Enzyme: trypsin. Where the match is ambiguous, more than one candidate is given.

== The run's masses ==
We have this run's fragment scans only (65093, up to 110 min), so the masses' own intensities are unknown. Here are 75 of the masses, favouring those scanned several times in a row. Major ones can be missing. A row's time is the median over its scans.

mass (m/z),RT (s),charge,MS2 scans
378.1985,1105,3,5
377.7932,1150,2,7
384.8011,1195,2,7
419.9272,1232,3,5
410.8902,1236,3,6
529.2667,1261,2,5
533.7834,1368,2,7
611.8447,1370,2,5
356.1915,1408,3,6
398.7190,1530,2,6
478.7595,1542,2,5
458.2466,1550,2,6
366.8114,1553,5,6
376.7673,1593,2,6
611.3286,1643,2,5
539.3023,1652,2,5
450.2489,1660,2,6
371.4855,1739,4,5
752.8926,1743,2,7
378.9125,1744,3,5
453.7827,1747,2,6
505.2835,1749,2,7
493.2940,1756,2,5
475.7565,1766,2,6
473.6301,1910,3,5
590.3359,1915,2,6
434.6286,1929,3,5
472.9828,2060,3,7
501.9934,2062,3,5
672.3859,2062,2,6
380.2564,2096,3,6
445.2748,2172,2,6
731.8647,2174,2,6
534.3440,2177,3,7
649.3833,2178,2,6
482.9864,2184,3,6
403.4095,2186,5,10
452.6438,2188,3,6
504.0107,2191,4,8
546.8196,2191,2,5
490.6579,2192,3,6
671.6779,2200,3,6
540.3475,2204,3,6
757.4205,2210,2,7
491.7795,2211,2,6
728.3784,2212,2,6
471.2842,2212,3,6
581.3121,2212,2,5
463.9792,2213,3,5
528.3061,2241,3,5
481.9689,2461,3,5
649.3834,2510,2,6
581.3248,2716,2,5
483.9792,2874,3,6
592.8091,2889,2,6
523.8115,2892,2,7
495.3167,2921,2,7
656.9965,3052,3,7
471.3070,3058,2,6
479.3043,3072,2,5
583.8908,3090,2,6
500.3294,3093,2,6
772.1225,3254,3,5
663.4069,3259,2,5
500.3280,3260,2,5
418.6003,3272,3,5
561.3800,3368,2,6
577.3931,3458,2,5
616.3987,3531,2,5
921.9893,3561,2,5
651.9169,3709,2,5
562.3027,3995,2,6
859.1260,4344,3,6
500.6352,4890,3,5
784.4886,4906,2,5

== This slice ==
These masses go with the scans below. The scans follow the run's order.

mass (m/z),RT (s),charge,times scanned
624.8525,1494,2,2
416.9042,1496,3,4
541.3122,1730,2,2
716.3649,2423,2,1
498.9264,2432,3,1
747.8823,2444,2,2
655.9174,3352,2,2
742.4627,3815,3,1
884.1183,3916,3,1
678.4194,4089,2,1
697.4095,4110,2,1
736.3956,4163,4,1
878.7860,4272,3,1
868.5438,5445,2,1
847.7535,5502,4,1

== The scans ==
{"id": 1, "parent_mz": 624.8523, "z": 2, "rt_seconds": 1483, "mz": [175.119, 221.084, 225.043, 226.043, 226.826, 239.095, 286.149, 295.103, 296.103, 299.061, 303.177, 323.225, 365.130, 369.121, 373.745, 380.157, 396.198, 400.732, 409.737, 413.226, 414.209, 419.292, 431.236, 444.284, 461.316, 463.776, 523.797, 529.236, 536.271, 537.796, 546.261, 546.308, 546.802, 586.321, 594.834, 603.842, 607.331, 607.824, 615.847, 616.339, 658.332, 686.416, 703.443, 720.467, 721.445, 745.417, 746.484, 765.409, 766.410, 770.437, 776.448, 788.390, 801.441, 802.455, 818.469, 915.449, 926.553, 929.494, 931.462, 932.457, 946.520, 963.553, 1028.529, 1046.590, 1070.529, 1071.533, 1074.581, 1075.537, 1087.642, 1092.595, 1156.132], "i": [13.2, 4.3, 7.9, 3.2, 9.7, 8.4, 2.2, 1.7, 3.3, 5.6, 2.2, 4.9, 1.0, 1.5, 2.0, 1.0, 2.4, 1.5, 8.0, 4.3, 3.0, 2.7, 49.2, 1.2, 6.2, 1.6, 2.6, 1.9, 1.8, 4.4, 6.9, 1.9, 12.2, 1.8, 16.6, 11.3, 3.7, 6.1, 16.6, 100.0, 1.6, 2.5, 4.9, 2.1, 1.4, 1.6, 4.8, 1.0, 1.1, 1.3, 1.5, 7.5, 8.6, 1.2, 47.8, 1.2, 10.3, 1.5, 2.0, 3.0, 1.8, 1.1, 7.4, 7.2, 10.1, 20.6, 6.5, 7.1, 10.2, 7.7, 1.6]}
First choice: (+304.21)-RLEDQQR - highly likely, 95%
Fragment assignments: y1 175.119, y2-17 286.149, y2 303.177, b4-18^2+ 400.732, b4^2+ 409.737, y3-18 413.226, y3-17 414.209, y3 431.236, b1 461.316, y4-17 529.236, b6^2+ 537.796, y4 546.261, parent-18^2+ 615.847, parent-17^2+ 616.339, b3-17 686.416, b3 703.443, y6 788.390, b4-17 801.441, b4 818.469, b5-17 929.494, b5 946.520, a6 1046.590, b6 1074.581

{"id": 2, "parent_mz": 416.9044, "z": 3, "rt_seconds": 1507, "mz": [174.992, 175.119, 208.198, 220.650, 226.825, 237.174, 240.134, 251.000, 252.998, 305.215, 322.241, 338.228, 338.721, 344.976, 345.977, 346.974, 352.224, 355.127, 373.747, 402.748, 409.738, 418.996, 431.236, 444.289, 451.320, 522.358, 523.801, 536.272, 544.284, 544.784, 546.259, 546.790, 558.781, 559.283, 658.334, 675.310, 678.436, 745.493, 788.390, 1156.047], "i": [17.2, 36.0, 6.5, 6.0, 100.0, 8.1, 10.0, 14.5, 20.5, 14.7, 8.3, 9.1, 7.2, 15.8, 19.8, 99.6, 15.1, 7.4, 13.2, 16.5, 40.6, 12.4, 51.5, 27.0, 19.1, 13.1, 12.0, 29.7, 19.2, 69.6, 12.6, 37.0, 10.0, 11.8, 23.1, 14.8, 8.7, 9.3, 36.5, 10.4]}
Same neutral mass as scan 1, at another charge and at about the same time. The peaks in common include that scan's b4^2+, y1, y3, y4 and y6.
First choice: (+304.21)-RLEDQQR - almost certain, 98%
Fragment assignments: y1 175.119, whole tag 305.215, b3^2+ 352.224, b4^2+ 409.738, y3 431.236, y4 546.259, y5 675.310, y6 788.390

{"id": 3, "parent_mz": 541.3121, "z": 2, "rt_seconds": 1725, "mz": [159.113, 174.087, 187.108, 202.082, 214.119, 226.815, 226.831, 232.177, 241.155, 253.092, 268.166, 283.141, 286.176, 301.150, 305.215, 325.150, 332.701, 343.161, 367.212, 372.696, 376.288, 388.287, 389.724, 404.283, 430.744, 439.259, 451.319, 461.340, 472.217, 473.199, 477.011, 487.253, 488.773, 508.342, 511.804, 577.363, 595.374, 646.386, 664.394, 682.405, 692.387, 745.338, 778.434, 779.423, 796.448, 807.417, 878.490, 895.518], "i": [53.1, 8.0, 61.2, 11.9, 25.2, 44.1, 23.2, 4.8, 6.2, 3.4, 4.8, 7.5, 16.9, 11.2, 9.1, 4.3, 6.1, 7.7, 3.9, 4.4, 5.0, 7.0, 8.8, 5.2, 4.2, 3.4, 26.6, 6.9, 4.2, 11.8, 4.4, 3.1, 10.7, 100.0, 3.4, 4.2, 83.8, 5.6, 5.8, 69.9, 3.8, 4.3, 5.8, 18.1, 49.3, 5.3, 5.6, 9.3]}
First choice: SVVNSSGK(+304.21) - almost certain, 99%
Fragment assignments: a2 159.113, int. NS-28 174.087, b2 187.108, int. NS 202.082, int. VN 214.119, b3-18 268.166, int. VNS-18 283.141, b3 286.176, int. VNS 301.150, whole tag 305.215, y4-18^2+ 332.701, y5-18^2+ 389.724, y6-18^2+ 439.259, y1 451.319, b5 487.253, y2 508.342, y3-18 577.363, y3 595.374, y4-18 664.394, y4 682.405, y5-18 778.434, y5-17 779.423, y5 796.448, y6-17 878.490, y6 895.518

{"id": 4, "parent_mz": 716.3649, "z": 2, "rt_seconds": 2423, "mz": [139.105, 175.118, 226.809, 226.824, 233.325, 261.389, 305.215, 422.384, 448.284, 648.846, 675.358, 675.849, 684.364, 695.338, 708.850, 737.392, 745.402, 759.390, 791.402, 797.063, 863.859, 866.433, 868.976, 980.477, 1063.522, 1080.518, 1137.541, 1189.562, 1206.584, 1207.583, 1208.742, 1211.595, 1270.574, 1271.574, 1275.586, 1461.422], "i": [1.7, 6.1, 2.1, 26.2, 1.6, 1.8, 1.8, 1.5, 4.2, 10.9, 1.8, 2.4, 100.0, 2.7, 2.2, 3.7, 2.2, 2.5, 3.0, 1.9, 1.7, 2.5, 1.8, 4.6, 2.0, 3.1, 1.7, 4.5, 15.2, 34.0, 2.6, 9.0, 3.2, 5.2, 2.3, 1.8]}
First choice: (+304.21)-M(+15.99)NEQYSALR - highly likely, 90%
Fragment assignments: y1 175.118, whole tag 305.215, parent-64^2+ 684.364, b3 695.338, y6 737.392, b4-64 759.390, y7 866.433, y8 980.477, b7-64 1080.518

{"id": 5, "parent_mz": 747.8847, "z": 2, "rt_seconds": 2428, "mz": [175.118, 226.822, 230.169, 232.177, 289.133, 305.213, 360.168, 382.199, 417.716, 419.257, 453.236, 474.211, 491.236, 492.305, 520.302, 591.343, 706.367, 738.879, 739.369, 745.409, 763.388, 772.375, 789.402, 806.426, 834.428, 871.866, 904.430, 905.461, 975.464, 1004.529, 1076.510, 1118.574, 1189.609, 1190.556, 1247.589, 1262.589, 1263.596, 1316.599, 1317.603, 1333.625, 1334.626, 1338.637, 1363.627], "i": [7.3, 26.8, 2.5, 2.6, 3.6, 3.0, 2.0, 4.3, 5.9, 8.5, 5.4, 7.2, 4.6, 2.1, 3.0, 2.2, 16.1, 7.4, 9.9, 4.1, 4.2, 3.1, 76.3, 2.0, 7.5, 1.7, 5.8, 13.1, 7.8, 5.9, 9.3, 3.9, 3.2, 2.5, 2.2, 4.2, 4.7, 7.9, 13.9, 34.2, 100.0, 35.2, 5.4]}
First choice: (+304.21)-NTADGAAVNAMR - almost certain, 99%
Fragment assignments: y1 175.118, y2-17 289.133, whole tag 305.213, y3-17 360.168, b1 419.257, y4-17 474.211, y4 491.236, a2 492.305, b2 520.302, b3 591.343, b4 706.367, parent-18^2+ 738.879, parent-17^2+ 739.369, b5 763.388, y8-17 772.375, y8 789.402, a6 806.426, b6 834.428, y9 904.430, b7 905.461, y10 975.464, b8 1004.529, y11 1076.510, b9 1118.574, b10 1189.609

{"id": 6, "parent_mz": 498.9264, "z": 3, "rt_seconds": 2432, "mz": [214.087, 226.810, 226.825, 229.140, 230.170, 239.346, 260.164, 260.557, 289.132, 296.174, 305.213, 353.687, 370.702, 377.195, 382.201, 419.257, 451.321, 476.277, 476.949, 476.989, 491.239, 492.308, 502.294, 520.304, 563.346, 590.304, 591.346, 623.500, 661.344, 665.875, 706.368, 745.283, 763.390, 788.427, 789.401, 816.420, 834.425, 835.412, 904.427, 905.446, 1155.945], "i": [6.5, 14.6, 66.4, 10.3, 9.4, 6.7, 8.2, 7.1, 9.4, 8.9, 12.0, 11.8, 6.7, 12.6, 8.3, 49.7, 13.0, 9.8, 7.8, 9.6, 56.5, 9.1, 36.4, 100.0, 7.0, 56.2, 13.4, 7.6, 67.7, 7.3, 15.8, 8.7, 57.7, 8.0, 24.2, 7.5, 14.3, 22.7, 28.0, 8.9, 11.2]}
The same neutral mass as scan 5, at another charge and at about the same time. Recurring here: scan 5's b2, b3, b4, b5, b6, y4, y8 and y9.
First choice: (+304.21)-NTADGAAVNAMR - almost certain, 99%
Fragment assignments: y2-17 289.132, whole tag 305.213, y3 377.195, b1 419.257, y4 491.239, a2 492.308, b2-18 502.294, b2 520.304, a3 563.346, y5 590.304, b3 591.346, y6 661.344, b4 706.368, b5 763.390, y8 789.401, b6-18 816.420, b6 834.425, y9 904.427

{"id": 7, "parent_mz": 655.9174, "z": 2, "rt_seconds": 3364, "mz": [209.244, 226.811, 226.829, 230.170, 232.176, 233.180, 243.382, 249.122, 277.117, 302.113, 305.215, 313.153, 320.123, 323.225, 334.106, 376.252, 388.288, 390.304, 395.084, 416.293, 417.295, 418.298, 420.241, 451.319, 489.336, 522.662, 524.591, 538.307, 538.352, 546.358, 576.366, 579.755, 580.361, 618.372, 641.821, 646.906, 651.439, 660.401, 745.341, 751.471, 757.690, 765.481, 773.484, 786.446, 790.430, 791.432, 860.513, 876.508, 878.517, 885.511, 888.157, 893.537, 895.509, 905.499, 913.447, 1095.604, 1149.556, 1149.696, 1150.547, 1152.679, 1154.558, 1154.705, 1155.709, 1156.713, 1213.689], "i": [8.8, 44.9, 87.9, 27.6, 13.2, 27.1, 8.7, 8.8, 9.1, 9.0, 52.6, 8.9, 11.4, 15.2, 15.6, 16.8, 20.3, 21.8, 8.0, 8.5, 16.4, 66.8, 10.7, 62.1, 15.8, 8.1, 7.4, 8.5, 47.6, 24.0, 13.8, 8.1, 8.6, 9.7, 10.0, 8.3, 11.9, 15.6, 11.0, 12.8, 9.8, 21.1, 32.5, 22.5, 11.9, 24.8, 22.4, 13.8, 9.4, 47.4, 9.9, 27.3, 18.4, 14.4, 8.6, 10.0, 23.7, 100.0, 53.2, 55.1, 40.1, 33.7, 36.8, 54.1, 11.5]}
First choice: (+304.21)-AGLNLSK(+304.21) - about even, 40% or (+304.21)-GLANISK(+304.21) - less likely, 10%
Fragment assignments (best match): whole tag 305.215, b1 376.252, y1 451.319, y2 538.352, b3 546.358, y3 651.439, b4 660.401, y4 765.481, b5 773.484, b6 860.513

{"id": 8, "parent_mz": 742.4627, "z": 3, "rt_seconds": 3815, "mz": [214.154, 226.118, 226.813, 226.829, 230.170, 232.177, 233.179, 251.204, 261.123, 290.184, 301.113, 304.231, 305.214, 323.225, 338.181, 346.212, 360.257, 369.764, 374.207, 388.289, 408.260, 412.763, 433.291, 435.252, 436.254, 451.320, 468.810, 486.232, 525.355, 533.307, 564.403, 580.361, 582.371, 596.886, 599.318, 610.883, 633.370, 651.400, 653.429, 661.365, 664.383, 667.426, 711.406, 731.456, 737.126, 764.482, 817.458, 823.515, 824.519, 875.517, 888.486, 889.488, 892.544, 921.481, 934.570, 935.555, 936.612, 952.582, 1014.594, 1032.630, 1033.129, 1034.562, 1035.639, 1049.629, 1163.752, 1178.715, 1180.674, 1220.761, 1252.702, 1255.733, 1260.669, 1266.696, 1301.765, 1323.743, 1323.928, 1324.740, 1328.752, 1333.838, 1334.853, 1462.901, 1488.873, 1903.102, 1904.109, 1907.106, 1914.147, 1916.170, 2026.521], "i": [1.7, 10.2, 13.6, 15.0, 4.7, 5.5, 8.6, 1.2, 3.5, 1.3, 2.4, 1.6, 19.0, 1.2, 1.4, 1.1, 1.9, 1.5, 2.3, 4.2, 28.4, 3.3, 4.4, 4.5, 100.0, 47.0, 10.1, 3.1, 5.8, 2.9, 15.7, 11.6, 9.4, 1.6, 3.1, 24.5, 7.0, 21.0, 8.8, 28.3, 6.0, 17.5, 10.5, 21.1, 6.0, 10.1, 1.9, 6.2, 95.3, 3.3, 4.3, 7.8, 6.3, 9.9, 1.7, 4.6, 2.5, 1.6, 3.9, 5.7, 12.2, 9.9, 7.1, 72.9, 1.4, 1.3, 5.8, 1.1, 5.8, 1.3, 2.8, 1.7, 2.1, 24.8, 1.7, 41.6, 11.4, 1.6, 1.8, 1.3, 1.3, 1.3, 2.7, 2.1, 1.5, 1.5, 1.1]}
First choice: (+304.21)-K(+304.21)GAALNGIQIAEK(+304.21) - almost certain, 99%
Fragment assignments: whole tag 305.214, b3^2+ 433.291, y1 451.320, b4^2+ 468.810, b5^2+ 525.355, y2 580.361, b6^2+ 582.371, b7^2+ 610.883, y3 651.400, b8^2+ 667.426, b9^2+ 731.456, y4 764.482, b11^2+ 823.515, y5-17 875.517, y5 892.544, b4 936.612, b7 1220.761, b8 1333.838, b8 13C 1334.853, y12 1488.873
Probably mixed in: (+304.21)-MPQPYIK(+304.21) (2+), giving b2 533.307, y2 564.403, b3 661.365, y4 824.519, b5 921.481, y5 952.582, b6 1034.562, y6 1049.629

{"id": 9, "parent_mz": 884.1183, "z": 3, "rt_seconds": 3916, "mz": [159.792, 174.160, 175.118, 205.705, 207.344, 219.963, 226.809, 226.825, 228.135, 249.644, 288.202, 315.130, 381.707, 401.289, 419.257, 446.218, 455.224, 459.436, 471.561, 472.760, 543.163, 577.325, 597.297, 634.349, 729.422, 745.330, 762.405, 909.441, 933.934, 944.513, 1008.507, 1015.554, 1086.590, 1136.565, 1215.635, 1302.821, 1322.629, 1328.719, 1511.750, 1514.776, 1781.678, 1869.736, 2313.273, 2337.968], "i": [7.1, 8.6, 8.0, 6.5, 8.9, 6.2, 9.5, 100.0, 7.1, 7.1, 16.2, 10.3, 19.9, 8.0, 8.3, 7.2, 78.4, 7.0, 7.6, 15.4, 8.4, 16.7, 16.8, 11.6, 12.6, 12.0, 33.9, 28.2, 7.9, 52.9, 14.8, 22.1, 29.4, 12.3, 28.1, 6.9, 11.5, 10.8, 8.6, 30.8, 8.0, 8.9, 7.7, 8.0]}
First choice: (+304.21)-NASGQM(+15.99)VQGEIEAASQQEAIIR - almost certain, 99%
Fragment assignments: y1 175.118, int. VQ 228.135, y2 288.202, int. QGE 315.130, y3 401.289, b1 419.257, y8^2+ 472.760, b3 577.325, b4 634.349, y6 729.422, b5 762.405, b6 909.441, y8 944.513, b7 1008.507, y9 1015.554, y10 1086.590, b8 1136.565, y11 1215.635, b10 1322.629, y12 1328.719, y14 1514.776

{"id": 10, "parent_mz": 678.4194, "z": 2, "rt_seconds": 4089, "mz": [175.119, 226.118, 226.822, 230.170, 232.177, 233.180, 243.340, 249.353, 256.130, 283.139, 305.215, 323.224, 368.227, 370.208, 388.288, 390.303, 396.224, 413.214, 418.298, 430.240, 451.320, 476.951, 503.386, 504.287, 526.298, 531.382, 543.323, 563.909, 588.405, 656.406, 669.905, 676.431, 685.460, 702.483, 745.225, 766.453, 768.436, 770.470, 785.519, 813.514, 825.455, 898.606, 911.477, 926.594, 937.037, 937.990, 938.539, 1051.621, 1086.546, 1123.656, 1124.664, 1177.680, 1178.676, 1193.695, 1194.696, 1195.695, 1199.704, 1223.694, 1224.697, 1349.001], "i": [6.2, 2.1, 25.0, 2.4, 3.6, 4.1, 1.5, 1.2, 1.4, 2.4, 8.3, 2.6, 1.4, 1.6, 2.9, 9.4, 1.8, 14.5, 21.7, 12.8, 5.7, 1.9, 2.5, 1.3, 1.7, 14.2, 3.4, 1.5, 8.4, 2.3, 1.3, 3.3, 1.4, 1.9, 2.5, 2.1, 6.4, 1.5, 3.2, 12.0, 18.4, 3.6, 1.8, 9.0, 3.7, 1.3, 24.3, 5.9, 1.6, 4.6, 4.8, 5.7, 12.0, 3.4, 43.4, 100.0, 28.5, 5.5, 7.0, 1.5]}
First choice: (+304.21)-LLGPQLPGTR - almost certain, 99%
Fragment assignments: y1 175.119, int. PGT 256.130, int. GPQ 283.139, whole tag 305.215, a1 390.303, int. LGPQ 396.224, y4-17 413.214, b1 418.298, y4 430.240, a2 503.386, y5-17 526.298, b2 531.382, y5 543.323, b3 588.405, parent-17^2+ 669.905, b4 685.460, y7 768.436, a5 785.519, b5 813.514, y8 825.455, a6 898.606, b6 926.594, y9 938.539

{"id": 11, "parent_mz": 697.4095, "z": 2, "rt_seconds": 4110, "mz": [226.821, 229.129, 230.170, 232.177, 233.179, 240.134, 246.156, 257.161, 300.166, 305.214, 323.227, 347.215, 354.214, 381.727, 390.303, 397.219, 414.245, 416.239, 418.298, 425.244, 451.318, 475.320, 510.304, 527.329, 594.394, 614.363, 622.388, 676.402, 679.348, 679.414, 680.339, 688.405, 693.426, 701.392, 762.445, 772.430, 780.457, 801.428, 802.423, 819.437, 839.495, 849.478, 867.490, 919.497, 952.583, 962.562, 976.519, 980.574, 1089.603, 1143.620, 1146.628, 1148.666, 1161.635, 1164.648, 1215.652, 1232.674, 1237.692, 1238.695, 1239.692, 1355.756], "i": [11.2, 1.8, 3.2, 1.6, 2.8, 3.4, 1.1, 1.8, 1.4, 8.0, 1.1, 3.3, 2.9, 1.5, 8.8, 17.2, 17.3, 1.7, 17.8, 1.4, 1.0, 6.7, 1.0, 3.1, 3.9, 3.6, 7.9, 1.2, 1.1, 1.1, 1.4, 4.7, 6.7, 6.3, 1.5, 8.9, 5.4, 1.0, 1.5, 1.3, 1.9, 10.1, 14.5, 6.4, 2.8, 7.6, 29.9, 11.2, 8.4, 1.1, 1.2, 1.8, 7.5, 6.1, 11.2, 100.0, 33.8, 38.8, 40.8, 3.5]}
First choice: (+304.21)-LGFASSIPAAR - almost certain, 99%
Fragment assignments: y2-17 229.129, int. PAA 240.134, y2 246.156, y3-17 300.166, whole tag 305.214, a1 390.303, y4-17 397.219, y4 414.245, b1 418.298, b2 475.320, y5-17 510.304, y5 527.329, a3 594.394, y6 614.363, b3 622.388, parent-18^2+ 688.405, b4 693.426, y7 701.392, b5-18 762.445, y8 772.430, b5 780.457, a6 839.495, b6-18 849.478, b6 867.490, y9 919.497, a7 952.583, b7-18 962.562, y10 976.519, b7 980.574, b9 1148.666

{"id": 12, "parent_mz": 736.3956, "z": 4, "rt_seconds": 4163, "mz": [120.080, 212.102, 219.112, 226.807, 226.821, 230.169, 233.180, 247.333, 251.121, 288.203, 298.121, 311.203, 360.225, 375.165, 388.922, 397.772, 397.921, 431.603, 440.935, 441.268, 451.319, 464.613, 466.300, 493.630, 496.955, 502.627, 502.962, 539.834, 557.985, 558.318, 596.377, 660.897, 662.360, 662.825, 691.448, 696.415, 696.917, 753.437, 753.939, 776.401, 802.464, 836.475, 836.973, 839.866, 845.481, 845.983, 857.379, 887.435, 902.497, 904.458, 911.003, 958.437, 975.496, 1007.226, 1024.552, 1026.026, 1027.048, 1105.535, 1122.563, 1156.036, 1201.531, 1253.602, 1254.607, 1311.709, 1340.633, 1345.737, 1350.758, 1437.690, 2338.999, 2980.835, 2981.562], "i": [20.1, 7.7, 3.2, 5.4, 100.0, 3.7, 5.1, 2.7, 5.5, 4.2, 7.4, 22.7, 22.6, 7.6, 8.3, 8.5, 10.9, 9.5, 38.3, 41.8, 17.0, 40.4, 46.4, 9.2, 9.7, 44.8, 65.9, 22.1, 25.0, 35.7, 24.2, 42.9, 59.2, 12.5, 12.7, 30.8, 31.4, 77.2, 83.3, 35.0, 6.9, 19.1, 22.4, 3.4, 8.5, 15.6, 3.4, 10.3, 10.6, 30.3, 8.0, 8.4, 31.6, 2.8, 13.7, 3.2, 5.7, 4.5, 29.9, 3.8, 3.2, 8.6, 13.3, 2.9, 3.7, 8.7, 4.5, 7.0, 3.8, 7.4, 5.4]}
First choice: (+304.21)-GK(+304.21)HFLEANPSMFAQNPNYLR - almost certain, 99%
Fragment assignments: immonium F 120.080, int. NP 212.102, int. FA 219.112, y2 288.203, b3^3+ 311.203, b4^3+ 360.225, int. PNY 375.165, b2^2+ 397.772, b5^3+ 397.921, b6^3+ 440.935, b6^3+ 13C 441.268, b7^3+ 464.613, b3^2+ 466.300, b8^3+ 502.627, b8^3+ 13C 502.962, b4^2+ 539.834, b5^2+ 596.377, b6^2+ 660.897, y5 662.360, b7^2+ 696.415, b7^2+ 13C 696.917, b8^2+ 753.437, b8^2+ 13C 753.939, y6 776.401, b10-18^2+ 836.475, b10-17^2+ 836.973, b10^2+ 845.481, b10^2+ 13C 845.983, y7-17 887.435, y7 904.458, b11^2+ 911.003, y8 975.496, y9-17 1105.535, y9 1122.563, y10 1253.602, y11 1340.633, y12 1437.690

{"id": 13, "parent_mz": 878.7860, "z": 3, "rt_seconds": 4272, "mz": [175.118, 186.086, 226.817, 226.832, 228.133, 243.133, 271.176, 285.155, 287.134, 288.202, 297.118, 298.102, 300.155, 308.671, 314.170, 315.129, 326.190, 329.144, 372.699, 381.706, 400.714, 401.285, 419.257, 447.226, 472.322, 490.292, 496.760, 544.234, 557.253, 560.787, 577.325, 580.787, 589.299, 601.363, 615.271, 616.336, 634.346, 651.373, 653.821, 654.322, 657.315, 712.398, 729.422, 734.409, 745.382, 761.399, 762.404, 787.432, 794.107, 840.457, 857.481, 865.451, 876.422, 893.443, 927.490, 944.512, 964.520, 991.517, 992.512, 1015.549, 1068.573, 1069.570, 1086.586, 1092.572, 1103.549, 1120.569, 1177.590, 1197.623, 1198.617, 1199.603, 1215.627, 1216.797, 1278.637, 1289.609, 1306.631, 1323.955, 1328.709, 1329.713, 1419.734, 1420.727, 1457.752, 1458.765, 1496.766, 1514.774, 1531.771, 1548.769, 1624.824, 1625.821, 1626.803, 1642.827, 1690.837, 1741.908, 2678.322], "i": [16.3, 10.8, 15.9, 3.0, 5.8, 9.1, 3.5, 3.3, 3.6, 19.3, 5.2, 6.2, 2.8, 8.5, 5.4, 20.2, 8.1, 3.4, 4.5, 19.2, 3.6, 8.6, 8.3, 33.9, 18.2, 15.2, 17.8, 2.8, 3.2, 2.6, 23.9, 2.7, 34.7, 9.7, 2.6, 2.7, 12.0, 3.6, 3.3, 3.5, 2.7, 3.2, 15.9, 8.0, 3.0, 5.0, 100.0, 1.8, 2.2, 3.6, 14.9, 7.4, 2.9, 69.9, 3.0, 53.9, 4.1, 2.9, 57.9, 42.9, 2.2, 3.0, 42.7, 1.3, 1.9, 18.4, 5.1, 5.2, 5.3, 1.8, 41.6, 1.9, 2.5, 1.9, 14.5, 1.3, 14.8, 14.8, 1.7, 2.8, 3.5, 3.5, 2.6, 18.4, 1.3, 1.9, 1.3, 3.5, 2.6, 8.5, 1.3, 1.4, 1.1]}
Relative to scan 9, the neutral mass is about 16.00 Da lighter. Shared peaks include scan 9's y3, y6, y8, y9, y10, y11, y12 and y14. Moved by the same mass: scan 9's b6 to 893.443, b7 to 992.512, b8 to 1120.569, b10 to 1306.631.
First choice: (+304.21)-NASGQMVQGEIEAASQQEAIIR - almost certain, 99%
Fragment assignments: y1 175.118, int. GQ 186.086, int. VQ 228.133, int. EI 243.133, y2-17 271.176, int. VQG 285.155, int. ASQ 287.134, y2 288.202, int. QGE-18 297.118, int. GEI 300.155, int. IEA 314.170, int. QGE 315.129, int. QEA 329.144, y3 401.285, b1 419.257, y4 472.322, b2 490.292, b3 577.325, y5 601.363, b4-18 616.336, b4 634.346, y6-17 712.398, y6 729.422, a5 734.409, b5-17 745.382, b5 762.404, y7-17 840.457, y7 857.481, a6 865.451, b6-17 876.422, b6 893.443, y8-17 927.490, y8 944.512, a7 964.520, b7 992.512, y9 1015.549, y10-18 1068.573, y10 1086.586, a8 1092.572, b8-17 1103.549, b8 1120.569, b9 1177.590, y11-18 1197.623, y11-18 13C 1198.617, y11 1215.627, a10 1278.637, b10-17 1289.609, b10 1306.631, y12 1328.709, y12 13C 1329.713, y13 1457.752, y13 13C 1458.765, y14-18 1496.766, y14 1514.774, b12 1548.769, y15-18 1624.824, y15 1642.827, b14 1690.837, y16 1741.908

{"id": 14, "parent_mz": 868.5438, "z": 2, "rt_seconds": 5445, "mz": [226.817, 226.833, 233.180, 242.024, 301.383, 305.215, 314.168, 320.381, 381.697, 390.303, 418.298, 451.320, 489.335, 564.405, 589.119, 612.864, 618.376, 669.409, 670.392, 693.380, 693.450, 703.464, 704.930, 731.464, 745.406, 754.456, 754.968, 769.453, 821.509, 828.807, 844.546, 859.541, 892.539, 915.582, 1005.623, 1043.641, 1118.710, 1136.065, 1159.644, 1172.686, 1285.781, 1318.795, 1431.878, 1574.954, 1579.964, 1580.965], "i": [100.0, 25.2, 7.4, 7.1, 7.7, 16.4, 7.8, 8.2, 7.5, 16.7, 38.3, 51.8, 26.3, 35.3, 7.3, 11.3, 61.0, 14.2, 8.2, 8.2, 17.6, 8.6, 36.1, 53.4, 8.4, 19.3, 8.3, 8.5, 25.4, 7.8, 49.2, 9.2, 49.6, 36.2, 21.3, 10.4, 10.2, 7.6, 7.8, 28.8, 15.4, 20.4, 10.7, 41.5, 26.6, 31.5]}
First choice: (+304.21)-LAELLAQELK(+304.21) - almost certain, 99%
Fragment assignments: whole tag 305.215, a1 390.303, b1 418.298, y1 451.320, b2 489.335, y2 564.405, b3 618.376, y3 693.450, a4 703.464, b4 731.464, y4 821.509, b5 844.546, parent-18^2+ 859.541, y5 892.539, b6 915.582, y6 1005.623, b7 1043.641, y7 1118.710, b8 1172.686, b9 1285.781, y9 1318.795

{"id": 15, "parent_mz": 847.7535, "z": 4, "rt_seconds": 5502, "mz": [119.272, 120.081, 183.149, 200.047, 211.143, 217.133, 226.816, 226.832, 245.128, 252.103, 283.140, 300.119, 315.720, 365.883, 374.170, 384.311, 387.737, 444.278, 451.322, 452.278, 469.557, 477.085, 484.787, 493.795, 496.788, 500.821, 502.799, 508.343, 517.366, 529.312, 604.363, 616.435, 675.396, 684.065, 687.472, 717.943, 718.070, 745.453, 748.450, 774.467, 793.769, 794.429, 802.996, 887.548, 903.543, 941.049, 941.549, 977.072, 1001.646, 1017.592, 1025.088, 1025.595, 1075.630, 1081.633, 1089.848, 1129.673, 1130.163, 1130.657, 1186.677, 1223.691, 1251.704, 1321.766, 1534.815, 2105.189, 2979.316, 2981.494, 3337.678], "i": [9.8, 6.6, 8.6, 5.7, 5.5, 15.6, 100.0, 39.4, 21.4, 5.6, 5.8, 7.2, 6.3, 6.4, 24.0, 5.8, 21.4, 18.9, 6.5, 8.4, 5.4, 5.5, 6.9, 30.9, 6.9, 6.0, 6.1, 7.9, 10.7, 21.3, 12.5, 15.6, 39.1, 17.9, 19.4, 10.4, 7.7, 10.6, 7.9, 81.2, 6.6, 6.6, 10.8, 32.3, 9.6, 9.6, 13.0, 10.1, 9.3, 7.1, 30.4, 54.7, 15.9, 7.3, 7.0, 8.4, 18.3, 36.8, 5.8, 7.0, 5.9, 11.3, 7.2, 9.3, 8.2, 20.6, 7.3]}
First choice: (+304.21)-DIAAVIIEPLPANYGLLVQRPEFLK(+304.21) - highly likely, 90%
Fragment assignments: immonium F 120.081, int. PAN 283.140, int. PEF 374.170, y1 451.322, b3 604.363, b4 675.396, b5 774.467, b6 887.548, y13^2+ 941.049, y13^2+ 13C 941.549, y15^2+ 1025.088, y15^2+ 13C 1025.595, y16^2+ 1081.633, b8 1129.673, y17^2+ 1130.163, y17^2+ 13C 1130.657

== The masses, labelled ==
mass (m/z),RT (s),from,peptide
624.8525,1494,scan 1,(+304.21)-RLEDQQR
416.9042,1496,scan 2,(+304.21)-RLEDQQR
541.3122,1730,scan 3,SVVNSSGK(+304.21)
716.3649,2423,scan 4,(+304.21)-M(+15.99)NEQYSALR
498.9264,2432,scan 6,(+304.21)-NTADGAAVNAMR
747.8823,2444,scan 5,(+304.21)-NTADGAAVNAMR
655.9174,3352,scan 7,(+304.21)-AGLNLSK(+304.21) (only a guess)
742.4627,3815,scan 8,(+304.21)-K(+304.21)GAALNGIQIAEK(+304.21)
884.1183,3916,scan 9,(+304.21)-NASGQM(+15.99)VQGEIEAASQQEAIIR
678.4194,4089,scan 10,(+304.21)-LLGPQLPGTR
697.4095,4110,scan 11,(+304.21)-LGFASSIPAAR
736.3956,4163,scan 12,(+304.21)-GK(+304.21)HFLEANPSMFAQNPNYLR
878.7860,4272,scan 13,(+304.21)-NASGQMVQGEIEAASQQEAIIR
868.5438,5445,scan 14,(+304.21)-LAELLAQELK(+304.21)
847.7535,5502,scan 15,(+304.21)-DIAAVIIEPLPANYGLLVQRPEFLK(+304.21)